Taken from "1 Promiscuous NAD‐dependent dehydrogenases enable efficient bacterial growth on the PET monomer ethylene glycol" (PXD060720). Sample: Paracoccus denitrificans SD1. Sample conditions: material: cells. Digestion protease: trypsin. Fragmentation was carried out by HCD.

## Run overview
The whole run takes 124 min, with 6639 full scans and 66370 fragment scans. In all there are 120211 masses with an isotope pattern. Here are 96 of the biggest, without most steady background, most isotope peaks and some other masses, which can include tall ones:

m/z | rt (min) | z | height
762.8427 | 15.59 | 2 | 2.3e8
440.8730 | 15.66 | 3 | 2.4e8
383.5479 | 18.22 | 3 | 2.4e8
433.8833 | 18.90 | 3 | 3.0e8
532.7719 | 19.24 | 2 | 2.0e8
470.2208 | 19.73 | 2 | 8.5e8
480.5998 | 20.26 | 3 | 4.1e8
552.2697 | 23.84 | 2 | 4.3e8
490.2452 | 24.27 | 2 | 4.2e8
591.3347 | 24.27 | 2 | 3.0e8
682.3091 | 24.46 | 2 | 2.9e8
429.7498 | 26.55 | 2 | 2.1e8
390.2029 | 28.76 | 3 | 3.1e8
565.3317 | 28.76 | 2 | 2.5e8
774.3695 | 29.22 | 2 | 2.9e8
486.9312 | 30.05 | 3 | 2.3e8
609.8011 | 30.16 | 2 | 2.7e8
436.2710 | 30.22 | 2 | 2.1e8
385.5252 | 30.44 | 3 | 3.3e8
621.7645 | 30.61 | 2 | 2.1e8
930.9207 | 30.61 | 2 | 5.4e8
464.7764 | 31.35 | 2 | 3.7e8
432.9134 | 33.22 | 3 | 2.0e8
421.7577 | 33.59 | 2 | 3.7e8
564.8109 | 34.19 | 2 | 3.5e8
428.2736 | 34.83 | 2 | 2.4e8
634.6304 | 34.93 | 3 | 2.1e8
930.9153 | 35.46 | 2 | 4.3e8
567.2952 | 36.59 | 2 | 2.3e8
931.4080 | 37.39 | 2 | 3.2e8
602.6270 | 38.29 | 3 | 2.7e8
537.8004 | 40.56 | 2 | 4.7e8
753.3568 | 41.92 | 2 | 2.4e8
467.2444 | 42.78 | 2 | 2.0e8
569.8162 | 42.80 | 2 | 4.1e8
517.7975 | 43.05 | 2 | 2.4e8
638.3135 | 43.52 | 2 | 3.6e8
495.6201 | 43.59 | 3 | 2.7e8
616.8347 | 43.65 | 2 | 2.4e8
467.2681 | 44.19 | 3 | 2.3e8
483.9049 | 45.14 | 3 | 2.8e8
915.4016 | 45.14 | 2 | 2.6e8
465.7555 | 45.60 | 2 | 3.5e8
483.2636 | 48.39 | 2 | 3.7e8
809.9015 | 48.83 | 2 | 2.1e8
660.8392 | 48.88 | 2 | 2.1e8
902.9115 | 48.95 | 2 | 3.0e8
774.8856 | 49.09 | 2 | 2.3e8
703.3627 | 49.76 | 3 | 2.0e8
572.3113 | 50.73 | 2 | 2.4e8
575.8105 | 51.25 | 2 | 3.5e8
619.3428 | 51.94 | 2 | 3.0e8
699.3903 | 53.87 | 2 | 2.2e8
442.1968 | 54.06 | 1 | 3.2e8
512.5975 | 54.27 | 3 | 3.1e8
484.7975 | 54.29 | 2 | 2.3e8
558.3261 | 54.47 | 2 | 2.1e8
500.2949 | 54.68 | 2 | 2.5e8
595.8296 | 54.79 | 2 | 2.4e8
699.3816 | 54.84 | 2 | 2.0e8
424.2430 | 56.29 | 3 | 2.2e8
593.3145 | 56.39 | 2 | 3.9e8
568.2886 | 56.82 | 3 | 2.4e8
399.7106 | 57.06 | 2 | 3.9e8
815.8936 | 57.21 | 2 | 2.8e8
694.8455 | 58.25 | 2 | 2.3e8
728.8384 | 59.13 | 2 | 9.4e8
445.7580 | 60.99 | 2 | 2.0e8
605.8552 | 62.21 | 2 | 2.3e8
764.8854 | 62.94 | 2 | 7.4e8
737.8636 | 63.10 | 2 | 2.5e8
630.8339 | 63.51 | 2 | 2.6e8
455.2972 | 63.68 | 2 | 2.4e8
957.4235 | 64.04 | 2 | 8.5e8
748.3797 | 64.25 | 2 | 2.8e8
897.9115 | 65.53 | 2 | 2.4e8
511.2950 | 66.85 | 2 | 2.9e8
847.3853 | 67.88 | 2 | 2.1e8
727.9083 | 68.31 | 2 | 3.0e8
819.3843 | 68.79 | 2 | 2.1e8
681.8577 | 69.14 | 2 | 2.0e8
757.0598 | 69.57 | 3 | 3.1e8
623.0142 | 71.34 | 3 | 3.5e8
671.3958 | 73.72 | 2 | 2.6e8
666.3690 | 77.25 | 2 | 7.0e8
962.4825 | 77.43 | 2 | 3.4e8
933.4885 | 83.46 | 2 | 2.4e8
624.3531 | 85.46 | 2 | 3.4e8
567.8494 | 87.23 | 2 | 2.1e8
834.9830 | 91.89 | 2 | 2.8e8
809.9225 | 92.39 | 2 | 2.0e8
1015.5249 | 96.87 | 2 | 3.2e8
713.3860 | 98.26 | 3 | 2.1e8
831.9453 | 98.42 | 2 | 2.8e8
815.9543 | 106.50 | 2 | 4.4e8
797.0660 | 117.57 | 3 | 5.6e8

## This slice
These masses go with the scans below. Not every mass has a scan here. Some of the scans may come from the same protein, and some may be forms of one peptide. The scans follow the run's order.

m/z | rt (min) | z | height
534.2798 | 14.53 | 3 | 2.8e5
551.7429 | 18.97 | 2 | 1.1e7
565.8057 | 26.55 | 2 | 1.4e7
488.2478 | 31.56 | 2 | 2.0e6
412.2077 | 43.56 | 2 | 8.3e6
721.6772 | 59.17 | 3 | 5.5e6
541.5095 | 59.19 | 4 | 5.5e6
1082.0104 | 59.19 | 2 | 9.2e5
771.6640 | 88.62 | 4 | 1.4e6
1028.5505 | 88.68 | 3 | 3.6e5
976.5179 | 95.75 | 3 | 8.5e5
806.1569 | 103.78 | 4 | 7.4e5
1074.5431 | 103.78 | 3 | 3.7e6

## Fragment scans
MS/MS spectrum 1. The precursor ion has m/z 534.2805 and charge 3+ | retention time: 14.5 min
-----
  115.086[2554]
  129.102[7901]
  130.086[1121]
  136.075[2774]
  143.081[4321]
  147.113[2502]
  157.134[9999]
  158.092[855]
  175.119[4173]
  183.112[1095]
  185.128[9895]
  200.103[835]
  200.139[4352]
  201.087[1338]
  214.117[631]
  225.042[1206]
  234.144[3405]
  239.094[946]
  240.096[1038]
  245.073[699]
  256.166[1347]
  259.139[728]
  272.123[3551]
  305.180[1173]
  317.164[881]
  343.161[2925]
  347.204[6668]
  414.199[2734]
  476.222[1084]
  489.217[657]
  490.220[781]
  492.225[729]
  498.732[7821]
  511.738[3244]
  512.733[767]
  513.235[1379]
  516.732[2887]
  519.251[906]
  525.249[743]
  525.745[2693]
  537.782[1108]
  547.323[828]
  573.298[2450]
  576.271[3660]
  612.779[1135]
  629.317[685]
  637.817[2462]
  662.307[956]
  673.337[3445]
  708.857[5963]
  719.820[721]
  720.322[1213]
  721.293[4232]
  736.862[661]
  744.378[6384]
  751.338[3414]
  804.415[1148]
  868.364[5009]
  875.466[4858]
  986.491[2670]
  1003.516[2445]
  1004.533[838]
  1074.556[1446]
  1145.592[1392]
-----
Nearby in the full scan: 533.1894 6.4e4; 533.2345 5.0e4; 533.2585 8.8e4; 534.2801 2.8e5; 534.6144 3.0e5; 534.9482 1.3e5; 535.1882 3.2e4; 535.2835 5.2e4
Peaks accounted for: AA-CO internal 115.086, y1-H2O 129.102, y1-NH3 130.086, AA internal 143.081, y1 147.113, a2 157.134, b2 185.128, AQ internal 200.103, KA internal 200.139, AE internal 201.087, AAA internal 214.117, y2 234.144, b3 256.166, AAE internal 272.123, y3 305.180, AAAE internal 343.161, y10++ 537.782, y5 547.323, y11++ 573.298, y12++ 637.817, y13++ 673.337, y14++ 708.857, y15++ 744.378, y7 804.415, y8 875.466, y9-NH3 986.491, y9 1003.516, y10 1074.556, y11 1145.592
Best candidate: IAAAEAAQAEQNKASK (99%)
Protein: Serine--tRNA ligase (serS, A1B4S2)

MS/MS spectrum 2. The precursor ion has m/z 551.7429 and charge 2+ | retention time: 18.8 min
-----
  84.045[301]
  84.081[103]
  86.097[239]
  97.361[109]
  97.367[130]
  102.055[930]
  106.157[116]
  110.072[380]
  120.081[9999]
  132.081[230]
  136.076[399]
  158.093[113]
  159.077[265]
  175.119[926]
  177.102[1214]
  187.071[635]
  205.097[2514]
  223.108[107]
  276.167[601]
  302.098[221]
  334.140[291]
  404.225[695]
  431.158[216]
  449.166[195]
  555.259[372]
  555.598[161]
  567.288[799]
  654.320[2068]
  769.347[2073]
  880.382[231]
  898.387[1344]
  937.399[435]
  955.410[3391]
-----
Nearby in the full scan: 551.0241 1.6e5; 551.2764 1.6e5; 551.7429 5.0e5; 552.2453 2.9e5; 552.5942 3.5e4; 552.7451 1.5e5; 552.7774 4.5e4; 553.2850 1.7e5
Peaks accounted for: immonium E-H2O 84.045, immonium E 102.055, immonium F 120.081, immonium Y 136.076, y1-NH3 158.093, GE-CO internal 159.077, y1 175.119, a2 177.102, GE internal 187.071, b2 205.097, y2 276.167, GED internal 302.098, b3 334.140, y3 404.225, b4-H2O 431.158, b4 449.166, y4 567.288, y5 654.320, y6 769.347, y7-H2O 880.382, y7 898.387, y8-H2O 937.399, y8 955.410
Best candidate: FGEDSYQTR (99%)
Protein: Serine--tRNA ligase (serS, A1B4S2)

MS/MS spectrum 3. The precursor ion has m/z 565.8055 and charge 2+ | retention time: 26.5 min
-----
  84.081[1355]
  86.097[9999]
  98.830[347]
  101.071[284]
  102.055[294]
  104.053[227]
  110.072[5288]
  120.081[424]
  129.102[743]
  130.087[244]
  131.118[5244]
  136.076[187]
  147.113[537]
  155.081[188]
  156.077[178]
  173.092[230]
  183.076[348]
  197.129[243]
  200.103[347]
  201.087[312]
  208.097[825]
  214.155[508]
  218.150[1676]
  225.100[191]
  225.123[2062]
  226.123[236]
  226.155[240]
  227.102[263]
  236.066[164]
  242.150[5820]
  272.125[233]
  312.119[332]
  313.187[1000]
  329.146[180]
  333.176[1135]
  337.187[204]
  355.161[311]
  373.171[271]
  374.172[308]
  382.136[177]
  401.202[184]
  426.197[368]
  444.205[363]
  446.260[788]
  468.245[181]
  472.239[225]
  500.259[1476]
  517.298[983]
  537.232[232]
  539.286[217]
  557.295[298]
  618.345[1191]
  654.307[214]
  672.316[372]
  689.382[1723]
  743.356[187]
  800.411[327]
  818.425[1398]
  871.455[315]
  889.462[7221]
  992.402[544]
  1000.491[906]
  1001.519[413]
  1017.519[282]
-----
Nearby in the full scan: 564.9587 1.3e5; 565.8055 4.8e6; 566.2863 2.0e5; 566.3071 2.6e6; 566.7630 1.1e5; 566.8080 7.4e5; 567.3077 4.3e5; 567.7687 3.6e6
Peaks accounted for: immonium K-NH3 84.081, immonium L/I 86.097, immonium Q 101.071, immonium E 102.055, y1-H2O 129.102, y1-NH3 130.087, y1 147.113, AT-H2O internal 155.081, AT internal 173.092, AE-H2O internal 183.076, QA internal 200.103, AE internal 201.087, a2 214.155, y2 218.150, b2-NH3 225.123, b2 242.150, AEA internal 272.125, b3 313.187, QAE internal 329.146, y3 333.176, AEAT internal 373.171, y8-NH3++ 401.202, y4 446.260, y10-H2O++ 500.259, y5 517.298, parent-NH3++ 557.295, y6 618.345, y7 689.382, y8-H2O 800.411, y8 818.425, y9-H2O 871.455, y9 889.462, y10-NH3 1000.491, y10 1017.519
Best candidate: LQAEATALDAK (99%)
Protein: Serine--tRNA ligase (serS, A1B4S2)

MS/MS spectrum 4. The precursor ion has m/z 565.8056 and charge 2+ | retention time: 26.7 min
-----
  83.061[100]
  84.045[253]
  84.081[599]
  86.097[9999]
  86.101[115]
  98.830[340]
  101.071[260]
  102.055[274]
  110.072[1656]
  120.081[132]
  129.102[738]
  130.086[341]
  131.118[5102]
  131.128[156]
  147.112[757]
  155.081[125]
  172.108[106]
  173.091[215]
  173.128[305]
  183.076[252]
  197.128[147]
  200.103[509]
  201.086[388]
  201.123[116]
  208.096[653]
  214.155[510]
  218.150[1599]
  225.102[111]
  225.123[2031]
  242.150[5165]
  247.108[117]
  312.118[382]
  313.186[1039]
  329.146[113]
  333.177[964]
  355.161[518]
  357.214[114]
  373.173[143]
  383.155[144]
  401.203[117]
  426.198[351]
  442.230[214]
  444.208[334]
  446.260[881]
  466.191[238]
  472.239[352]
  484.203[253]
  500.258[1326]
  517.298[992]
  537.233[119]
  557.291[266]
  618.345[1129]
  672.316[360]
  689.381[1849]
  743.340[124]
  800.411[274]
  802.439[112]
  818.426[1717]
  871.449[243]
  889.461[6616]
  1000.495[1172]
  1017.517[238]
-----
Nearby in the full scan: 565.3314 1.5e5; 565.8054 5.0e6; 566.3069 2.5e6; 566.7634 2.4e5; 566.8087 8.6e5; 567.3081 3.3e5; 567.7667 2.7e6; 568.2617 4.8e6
Same precursor as scan 3 and at about the same time. Shared peaks include that scan's y3, y4, y5, y6, y7, y8, y9 and y10.
Peaks accounted for: immonium E-H2O 84.045, immonium K-NH3 84.081, immonium L/I 86.097, immonium Q 101.071, immonium E 102.055, y1-H2O 129.102, y1-NH3 130.086, y1 147.112, AT-H2O internal 155.081, QA-CO internal 172.108, AT internal 173.091, AE-H2O internal 183.076, QA internal 200.103, AE internal 201.086, y2-NH3 201.123, a2 214.155, y2 218.150, b2-NH3 225.123, b2 242.150, b3 313.186, QAE internal 329.146, y3 333.177, ATAL internal 357.214, AEAT internal 373.173, y8-NH3++ 401.203, b4 442.230, y4 446.260, y10-H2O++ 500.258, y5 517.298, parent-NH3++ 557.291, y6 618.345, y7 689.381, y8-H2O 800.411, y8 818.426, y9-H2O 871.449, y9 889.461, y10-NH3 1000.495, y10 1017.517
Best candidate: LQAEATALDAK (99%)
Protein: Serine--tRNA ligase (serS, A1B4S2)

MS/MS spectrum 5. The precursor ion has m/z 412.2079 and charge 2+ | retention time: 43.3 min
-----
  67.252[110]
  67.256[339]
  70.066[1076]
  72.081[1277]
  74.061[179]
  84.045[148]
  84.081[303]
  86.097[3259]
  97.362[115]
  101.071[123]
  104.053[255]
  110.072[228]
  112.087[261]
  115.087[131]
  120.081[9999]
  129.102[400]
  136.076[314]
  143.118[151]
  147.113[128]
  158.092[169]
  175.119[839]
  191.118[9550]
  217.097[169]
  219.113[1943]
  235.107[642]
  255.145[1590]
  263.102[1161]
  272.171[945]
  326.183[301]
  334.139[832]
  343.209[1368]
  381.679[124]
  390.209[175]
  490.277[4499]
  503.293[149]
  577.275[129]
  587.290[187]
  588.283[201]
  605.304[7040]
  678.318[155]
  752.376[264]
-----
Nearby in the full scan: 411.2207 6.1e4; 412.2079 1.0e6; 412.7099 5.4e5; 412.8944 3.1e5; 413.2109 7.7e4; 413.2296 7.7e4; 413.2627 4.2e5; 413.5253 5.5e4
Peaks accounted for: immonium P 70.066, immonium R-NH3 112.087, immonium F 120.081, y1-NH3 158.092, y1 175.119, a2 191.118, b2 219.113, FD-CO internal 235.107, y2-NH3 255.145, FD internal 263.102, y2 272.171, y3-NH3 326.183, b3 334.139, y3 343.209, y4 490.277, y5-H2O 587.290, y5-NH3 588.283, y5 605.304, y6 752.376
Best candidate: AFDFAPR (99%)
Protein: Serine--tRNA ligase (serS, A1B4S2)

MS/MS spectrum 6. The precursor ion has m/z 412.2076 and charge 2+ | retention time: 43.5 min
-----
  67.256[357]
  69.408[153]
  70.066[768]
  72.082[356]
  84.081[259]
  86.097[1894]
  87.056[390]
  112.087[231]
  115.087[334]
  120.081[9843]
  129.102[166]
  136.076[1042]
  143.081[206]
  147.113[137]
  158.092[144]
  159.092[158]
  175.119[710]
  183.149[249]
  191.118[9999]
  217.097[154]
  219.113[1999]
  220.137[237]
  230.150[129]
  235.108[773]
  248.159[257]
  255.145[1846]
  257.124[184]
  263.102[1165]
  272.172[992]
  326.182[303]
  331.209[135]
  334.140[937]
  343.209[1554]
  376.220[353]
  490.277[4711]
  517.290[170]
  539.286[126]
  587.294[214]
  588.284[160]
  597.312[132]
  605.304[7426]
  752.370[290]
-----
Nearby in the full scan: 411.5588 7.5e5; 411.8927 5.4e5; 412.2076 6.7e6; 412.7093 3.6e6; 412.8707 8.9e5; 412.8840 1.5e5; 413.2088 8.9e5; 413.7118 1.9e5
The same precursor as scan 5 and at about the same time. Shared peaks include that scan's b2, b3, y1, y2, y3, y4, y5 and y6.
Peaks accounted for: immonium P 70.066, immonium R-NH3 112.087, immonium F 120.081, y1-NH3 158.092, y1 175.119, a2 191.118, b2 219.113, FD-CO internal 235.108, y2-NH3 255.145, FD internal 263.102, y2 272.172, y3-NH3 326.182, b3 334.140, y3 343.209, y4 490.277, y5-H2O 587.294, y5-NH3 588.284, y5 605.304, y6 752.370
Best candidate: AFDFAPR (99%)
Protein: Serine--tRNA ligase (serS, A1B4S2)

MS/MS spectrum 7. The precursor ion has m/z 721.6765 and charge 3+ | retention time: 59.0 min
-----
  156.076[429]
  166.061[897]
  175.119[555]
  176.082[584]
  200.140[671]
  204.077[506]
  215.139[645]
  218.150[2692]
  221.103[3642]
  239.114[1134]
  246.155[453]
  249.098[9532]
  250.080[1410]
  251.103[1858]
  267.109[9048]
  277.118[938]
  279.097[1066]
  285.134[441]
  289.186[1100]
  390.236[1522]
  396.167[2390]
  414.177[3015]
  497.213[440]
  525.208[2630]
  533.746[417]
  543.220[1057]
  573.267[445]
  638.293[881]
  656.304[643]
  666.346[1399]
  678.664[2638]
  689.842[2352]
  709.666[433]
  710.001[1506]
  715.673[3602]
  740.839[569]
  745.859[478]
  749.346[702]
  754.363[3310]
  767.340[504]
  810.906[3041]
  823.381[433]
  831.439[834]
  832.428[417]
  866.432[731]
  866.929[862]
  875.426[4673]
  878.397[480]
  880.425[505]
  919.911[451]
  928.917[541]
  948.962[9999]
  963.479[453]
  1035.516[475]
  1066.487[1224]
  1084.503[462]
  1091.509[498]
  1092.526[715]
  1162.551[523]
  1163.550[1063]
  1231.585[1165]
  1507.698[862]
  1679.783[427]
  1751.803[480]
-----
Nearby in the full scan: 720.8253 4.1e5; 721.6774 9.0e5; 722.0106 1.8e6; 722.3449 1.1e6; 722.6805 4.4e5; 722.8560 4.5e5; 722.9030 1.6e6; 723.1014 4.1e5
Peaks accounted for: y2-H2O 200.140, y2 218.150, a2 239.114, b2-H2O 249.098, b2 267.109, FE internal 277.118, HF internal 285.134, y3 289.186, y4 390.236, b3-H2O 396.167, b3 414.177, b4-H2O 525.208, y10++ 533.746, b4 543.220, b5-H2O 638.293, b5 656.304, y6 666.346, y18+++ 678.664, y13++ 689.842, parent-H2O+++ 715.673, b13++ 749.346, y14++ 754.363, b6-H2O 767.340, y15++ 810.906, y16++ 875.426, b15-H2O++ 878.397, b16-H2O++ 928.917, y17++ 948.962, y10 1066.487
Best candidate: EHFEIEGVRPGMDFETAAK (99%)
Protein: Serine--tRNA ligase (serS, A1B4S2)

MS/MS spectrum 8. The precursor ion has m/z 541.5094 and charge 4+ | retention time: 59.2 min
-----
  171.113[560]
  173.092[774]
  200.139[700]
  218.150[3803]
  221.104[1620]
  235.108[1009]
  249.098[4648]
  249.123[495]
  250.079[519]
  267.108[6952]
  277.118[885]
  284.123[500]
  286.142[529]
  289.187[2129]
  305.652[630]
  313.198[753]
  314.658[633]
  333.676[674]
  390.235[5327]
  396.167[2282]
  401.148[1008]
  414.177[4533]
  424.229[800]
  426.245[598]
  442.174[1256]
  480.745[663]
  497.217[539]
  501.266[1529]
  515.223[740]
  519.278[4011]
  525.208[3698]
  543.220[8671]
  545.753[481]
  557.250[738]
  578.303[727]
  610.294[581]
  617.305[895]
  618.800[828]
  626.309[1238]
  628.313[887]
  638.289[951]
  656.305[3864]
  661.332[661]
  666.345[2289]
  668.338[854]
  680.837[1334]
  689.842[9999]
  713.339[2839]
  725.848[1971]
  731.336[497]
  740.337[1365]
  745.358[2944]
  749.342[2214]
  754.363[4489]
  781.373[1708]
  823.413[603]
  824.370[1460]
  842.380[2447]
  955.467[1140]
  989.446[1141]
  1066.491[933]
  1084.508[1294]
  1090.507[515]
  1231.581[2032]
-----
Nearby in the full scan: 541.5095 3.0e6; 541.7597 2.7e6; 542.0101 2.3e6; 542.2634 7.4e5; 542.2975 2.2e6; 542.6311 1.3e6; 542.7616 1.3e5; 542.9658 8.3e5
Same neutral mass as scan 7, at another charge and at about the same time. The peaks in common include that scan's b13++, y2, y3, y4, y6, y10, y13++ and y14++.
Peaks accounted for: TA internal 173.092, y2-H2O 200.139, y2 218.150, b2-H2O 249.098, FE-CO internal 249.123, b2 267.108, FE internal 277.118, EGV internal 286.142, y3 289.187, GVR internal 313.198, y6++ 333.676, y4 390.235, b3-H2O 396.167, PGMD internal 401.148, b3 414.177, y5-H2O 501.266, a4 515.223, y5 519.278, b4-H2O 525.208, b4 543.220, b11-H2O++ 617.305, b11++ 626.309, a5 628.313, b5-H2O 638.289, b5 656.305, y12++ 661.332, y6 666.345, y13-H2O++ 680.837, y13++ 689.842, b13-H2O++ 740.337, y14-H2O++ 745.358, b13++ 749.342, y14++ 754.363, y7 781.373, y10 1066.491
Best candidate: EHFEIEGVRPGMDFETAAK (99%)
Protein: Serine--tRNA ligase (serS, A1B4S2)

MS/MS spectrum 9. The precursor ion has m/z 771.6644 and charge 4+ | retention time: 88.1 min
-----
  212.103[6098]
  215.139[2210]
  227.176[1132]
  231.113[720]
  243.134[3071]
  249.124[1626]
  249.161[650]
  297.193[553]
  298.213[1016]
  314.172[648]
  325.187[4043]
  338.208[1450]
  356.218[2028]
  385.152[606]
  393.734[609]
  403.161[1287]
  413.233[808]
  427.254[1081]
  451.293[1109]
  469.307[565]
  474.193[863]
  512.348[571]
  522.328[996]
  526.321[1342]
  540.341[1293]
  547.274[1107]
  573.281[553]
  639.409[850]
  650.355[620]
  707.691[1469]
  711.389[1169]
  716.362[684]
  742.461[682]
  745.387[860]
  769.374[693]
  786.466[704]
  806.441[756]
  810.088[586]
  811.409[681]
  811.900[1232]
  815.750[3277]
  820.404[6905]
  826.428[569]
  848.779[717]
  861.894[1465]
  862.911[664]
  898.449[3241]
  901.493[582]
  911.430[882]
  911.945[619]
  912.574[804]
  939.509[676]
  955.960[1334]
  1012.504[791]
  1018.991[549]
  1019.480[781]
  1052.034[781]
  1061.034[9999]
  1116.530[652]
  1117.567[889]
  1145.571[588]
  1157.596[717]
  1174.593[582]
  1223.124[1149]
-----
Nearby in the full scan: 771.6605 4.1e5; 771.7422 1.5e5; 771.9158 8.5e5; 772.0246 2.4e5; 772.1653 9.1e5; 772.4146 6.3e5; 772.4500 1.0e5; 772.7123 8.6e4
Peaks accounted for: PN internal 212.103, a2 215.139, LL internal 227.176, b2 243.134, LLA internal 298.213, PNL internal 325.187, b3-H2O 338.208, b3 356.218, y6++ 393.734, b4-H2O 451.293, b4 469.307, a5 512.348, b5-H2O 522.328, b5 540.341, y14+++ 547.274, y9++ 573.281, b6 639.409, PNLPLD internal 650.355, y19+++ 707.691, y20+++ 745.387, y6 786.466, y14-H2O++ 811.409, y14-NH3++ 811.900, y22+++ 815.750, y14++ 820.404, y23+++ 848.779, y16++ 898.449, y7 901.493, y17++ 955.960, y18++ 1012.504, y19-H2O++ 1052.034, y19++ 1061.034, y20++ 1117.567, y9 1145.571, y21++ 1174.593, y22++ 1223.124
Best candidate: ELLLAVPNLPLDGVPPGKDEDDNVEIRR (99%)
Protein: Serine--tRNA ligase (serS, A1B4S2)

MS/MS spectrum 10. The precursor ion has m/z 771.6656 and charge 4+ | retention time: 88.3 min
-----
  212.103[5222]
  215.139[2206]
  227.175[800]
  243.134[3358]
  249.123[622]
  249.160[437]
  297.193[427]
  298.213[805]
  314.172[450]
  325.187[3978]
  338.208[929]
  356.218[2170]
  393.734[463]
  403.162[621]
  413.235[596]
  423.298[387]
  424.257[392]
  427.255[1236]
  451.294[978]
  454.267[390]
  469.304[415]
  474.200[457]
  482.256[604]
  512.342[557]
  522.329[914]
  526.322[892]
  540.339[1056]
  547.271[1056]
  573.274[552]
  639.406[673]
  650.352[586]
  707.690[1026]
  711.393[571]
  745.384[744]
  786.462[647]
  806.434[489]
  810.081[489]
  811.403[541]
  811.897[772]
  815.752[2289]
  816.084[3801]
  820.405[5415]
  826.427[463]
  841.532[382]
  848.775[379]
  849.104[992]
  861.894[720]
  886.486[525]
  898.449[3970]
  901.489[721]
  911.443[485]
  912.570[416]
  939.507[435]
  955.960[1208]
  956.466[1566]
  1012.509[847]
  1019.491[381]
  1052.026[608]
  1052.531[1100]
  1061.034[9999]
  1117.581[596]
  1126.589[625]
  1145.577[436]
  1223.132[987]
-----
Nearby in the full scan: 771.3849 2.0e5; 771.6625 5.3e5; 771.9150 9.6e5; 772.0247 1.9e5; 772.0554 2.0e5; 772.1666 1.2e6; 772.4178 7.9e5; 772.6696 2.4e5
Same precursor as scan 9 and at about the same time. Shared peaks include scan 9's y18++, y19++, y19+++, y20++, y20+++, y22++, y22+++ and y23+++.
Peaks accounted for: PN internal 212.103, a2 215.139, LL internal 227.175, b2 243.134, LLA internal 298.213, PNL internal 325.187, b3-H2O 338.208, b3 356.218, y6++ 393.734, VPNL internal 424.257, b4-H2O 451.294, b4 469.304, a5 512.342, b5-H2O 522.329, b5 540.339, y14+++ 547.271, y9++ 573.274, b6 639.406, PNLPLD internal 650.352, y19+++ 707.690, y20+++ 745.384, y6 786.462, y14-H2O++ 811.403, y14-NH3++ 811.897, y22+++ 815.752, y22+++ M+1 816.084, y14++ 820.405, y23+++ 848.775, y23+++ M+1 849.104, y16++ 898.449, y7 901.489, y17++ 955.960, y17++ M+1 956.466, y18++ 1012.509, y19-H2O++ 1052.026, y19-NH3++ 1052.531, y19++ 1061.034, y20++ 1117.581, y22++ 1223.132
Best candidate: ELLLAVPNLPLDGVPPGKDEDDNVEIRR (99%)
Protein: Serine--tRNA ligase (serS, A1B4S2)

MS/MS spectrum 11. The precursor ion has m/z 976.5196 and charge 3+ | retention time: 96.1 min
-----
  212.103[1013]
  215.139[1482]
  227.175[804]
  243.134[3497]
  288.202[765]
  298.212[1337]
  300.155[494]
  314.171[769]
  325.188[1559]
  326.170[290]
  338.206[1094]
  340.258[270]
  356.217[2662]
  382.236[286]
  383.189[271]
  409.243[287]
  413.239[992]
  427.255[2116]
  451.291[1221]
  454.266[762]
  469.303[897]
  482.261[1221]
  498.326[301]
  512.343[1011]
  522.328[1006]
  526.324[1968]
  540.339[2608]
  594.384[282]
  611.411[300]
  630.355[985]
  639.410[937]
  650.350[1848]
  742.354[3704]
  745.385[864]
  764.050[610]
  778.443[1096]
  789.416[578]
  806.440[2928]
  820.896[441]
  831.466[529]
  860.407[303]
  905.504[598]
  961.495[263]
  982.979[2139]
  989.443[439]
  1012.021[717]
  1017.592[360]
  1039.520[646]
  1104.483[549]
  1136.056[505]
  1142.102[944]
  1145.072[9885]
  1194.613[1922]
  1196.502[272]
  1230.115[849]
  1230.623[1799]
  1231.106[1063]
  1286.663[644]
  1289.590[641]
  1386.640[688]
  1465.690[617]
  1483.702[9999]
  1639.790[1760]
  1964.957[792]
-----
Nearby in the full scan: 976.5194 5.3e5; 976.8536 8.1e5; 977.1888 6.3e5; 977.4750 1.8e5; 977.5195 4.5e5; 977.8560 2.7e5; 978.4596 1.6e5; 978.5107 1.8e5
Against scan 9, the neutral mass is about 156.09 Da lighter. Recurring here: that scan's b2, b3, b4, b5 and b6. Shifted by that mass, divided by the ion's charge: that scan's y7 to 745.385 (y6 here), y14++ to 742.354 (y13++ here), y19++ to 982.979 (y18++ here), y20++ to 1039.520 (y19++ here), y22++ to 1145.072 (y21++ here).
Peaks accounted for: PN internal 212.103, a2 215.139, LL internal 227.175, b2 243.134, y2 288.202, LLA internal 298.212, PNL internal 325.188, PLD internal 326.170, b3-H2O 338.206, LLL internal 340.258, b3 356.217, PLDG internal 383.189, b4-H2O 451.291, b4 469.303, PLDGV internal 482.261, a5 512.343, b5-H2O 522.328, b5 540.339, a6 611.411, y5 630.355, b6 639.410, PNLPLD internal 650.350, y13++ 742.354, y6 745.385, y7 860.407, y18++ 982.979, y8 989.443, y19++ 1039.520, y9 1104.483, y21-H2O++ 1136.056, y21++ 1145.072, y22++ 1194.613, y23++ 1230.115, y23++ M+1 1230.623, y24++ 1286.663, y11 1289.590, y12 1386.640, y13-H2O 1465.690, y13 1483.702, y15 1639.790, y18 1964.957
Best candidate: ELLLAVPNLPLDGVPPGKDEDDNVEIR (99%)
Protein: Serine--tRNA ligase (serS, A1B4S2)

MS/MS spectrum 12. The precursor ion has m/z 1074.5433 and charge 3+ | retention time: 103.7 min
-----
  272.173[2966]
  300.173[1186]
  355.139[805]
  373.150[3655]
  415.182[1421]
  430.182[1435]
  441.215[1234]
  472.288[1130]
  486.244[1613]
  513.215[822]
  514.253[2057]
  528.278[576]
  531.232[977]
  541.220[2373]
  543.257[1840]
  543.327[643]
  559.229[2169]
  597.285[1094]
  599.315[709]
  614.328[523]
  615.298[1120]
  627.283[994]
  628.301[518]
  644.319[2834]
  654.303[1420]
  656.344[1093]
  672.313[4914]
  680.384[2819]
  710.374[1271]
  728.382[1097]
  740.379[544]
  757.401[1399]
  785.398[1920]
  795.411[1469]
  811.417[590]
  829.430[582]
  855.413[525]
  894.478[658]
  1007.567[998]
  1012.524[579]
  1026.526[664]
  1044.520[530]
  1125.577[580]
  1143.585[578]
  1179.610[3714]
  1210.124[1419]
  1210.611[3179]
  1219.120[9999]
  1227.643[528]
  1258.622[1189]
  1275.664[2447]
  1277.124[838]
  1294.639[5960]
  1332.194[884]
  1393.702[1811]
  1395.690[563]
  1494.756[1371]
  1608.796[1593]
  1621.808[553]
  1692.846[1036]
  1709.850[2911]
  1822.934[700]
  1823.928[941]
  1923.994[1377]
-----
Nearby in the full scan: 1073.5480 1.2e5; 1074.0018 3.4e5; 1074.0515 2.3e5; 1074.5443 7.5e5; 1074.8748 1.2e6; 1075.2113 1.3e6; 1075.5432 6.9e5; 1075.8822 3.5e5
Peaks accounted for: y2 272.173, WL internal 300.173, b3-H2O 355.139, b3 373.150, PTSE internal 415.182, y4 472.288, PTSEV internal 514.253, a4 531.232, b4-H2O 541.220, y5 543.327, b4 559.229, PTSEVT internal 615.298, a5 644.319, b5-H2O 654.303, b5 672.313, y6 680.384, a6 757.401, b6 785.398, y7 795.411, y16++ 855.413, y8 894.478, y9 1007.567, y27+++ 1012.524, y11 1179.610, y23-H2O++ 1210.124, y23-NH3++ 1210.611, y23++ 1219.120, y24++ 1275.664, y12 1294.639, y25++ 1332.194, y13 1393.702, y14 1494.756, y15 1608.796, y16 1709.850, y17 1822.934, y17 M+1 1823.928, y18 1923.994
Best candidate: EGWWLIPTSEVTLTNTVN[Deamidated]GDLVDHASLPR (99%)
Protein: Serine--tRNA ligase (serS, A1B4S2)

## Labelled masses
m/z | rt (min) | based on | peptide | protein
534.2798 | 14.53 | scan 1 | IAAAEAAQAEQNKASK | serS
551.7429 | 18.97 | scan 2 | FGEDSYQTR | serS
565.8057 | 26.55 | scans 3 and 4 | LQAEATALDAK | serS
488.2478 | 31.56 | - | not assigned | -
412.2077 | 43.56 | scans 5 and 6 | AFDFAPR | serS
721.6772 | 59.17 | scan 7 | EHFEIEGVRPGMDFETAAK | serS
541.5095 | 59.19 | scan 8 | EHFEIEGVRPGMDFETAAK | serS
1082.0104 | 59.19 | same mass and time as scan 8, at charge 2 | EHFEIEGVRPGMDFETAAK | serS
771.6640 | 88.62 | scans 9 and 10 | ELLLAVPNLPLDGVPPGKDEDDNVEIRR | serS
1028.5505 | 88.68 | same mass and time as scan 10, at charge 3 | ELLLAVPNLPLDGVPPGKDEDDNVEIRR | serS
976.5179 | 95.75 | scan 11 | ELLLAVPNLPLDGVPPGKDEDDNVEIR | serS
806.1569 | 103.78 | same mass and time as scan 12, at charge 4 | EGWWLIPTSEVTLTNTVN[Deamidated]GDLVDHASLPR | serS
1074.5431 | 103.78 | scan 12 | EGWWLIPTSEVTLTNTVN[Deamidated]GDLVDHASLPR | serS

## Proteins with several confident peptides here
- Scans 1, 2, 3, 4, 5, 6, 7, 8, 9, 10, 11 and 12: 8 peptides of Serine--tRNA ligase (serS, A1B4S2). These scans cover residues 41-56, 87-97, 100-127, 133-158 and 215-252 of its 430 residues.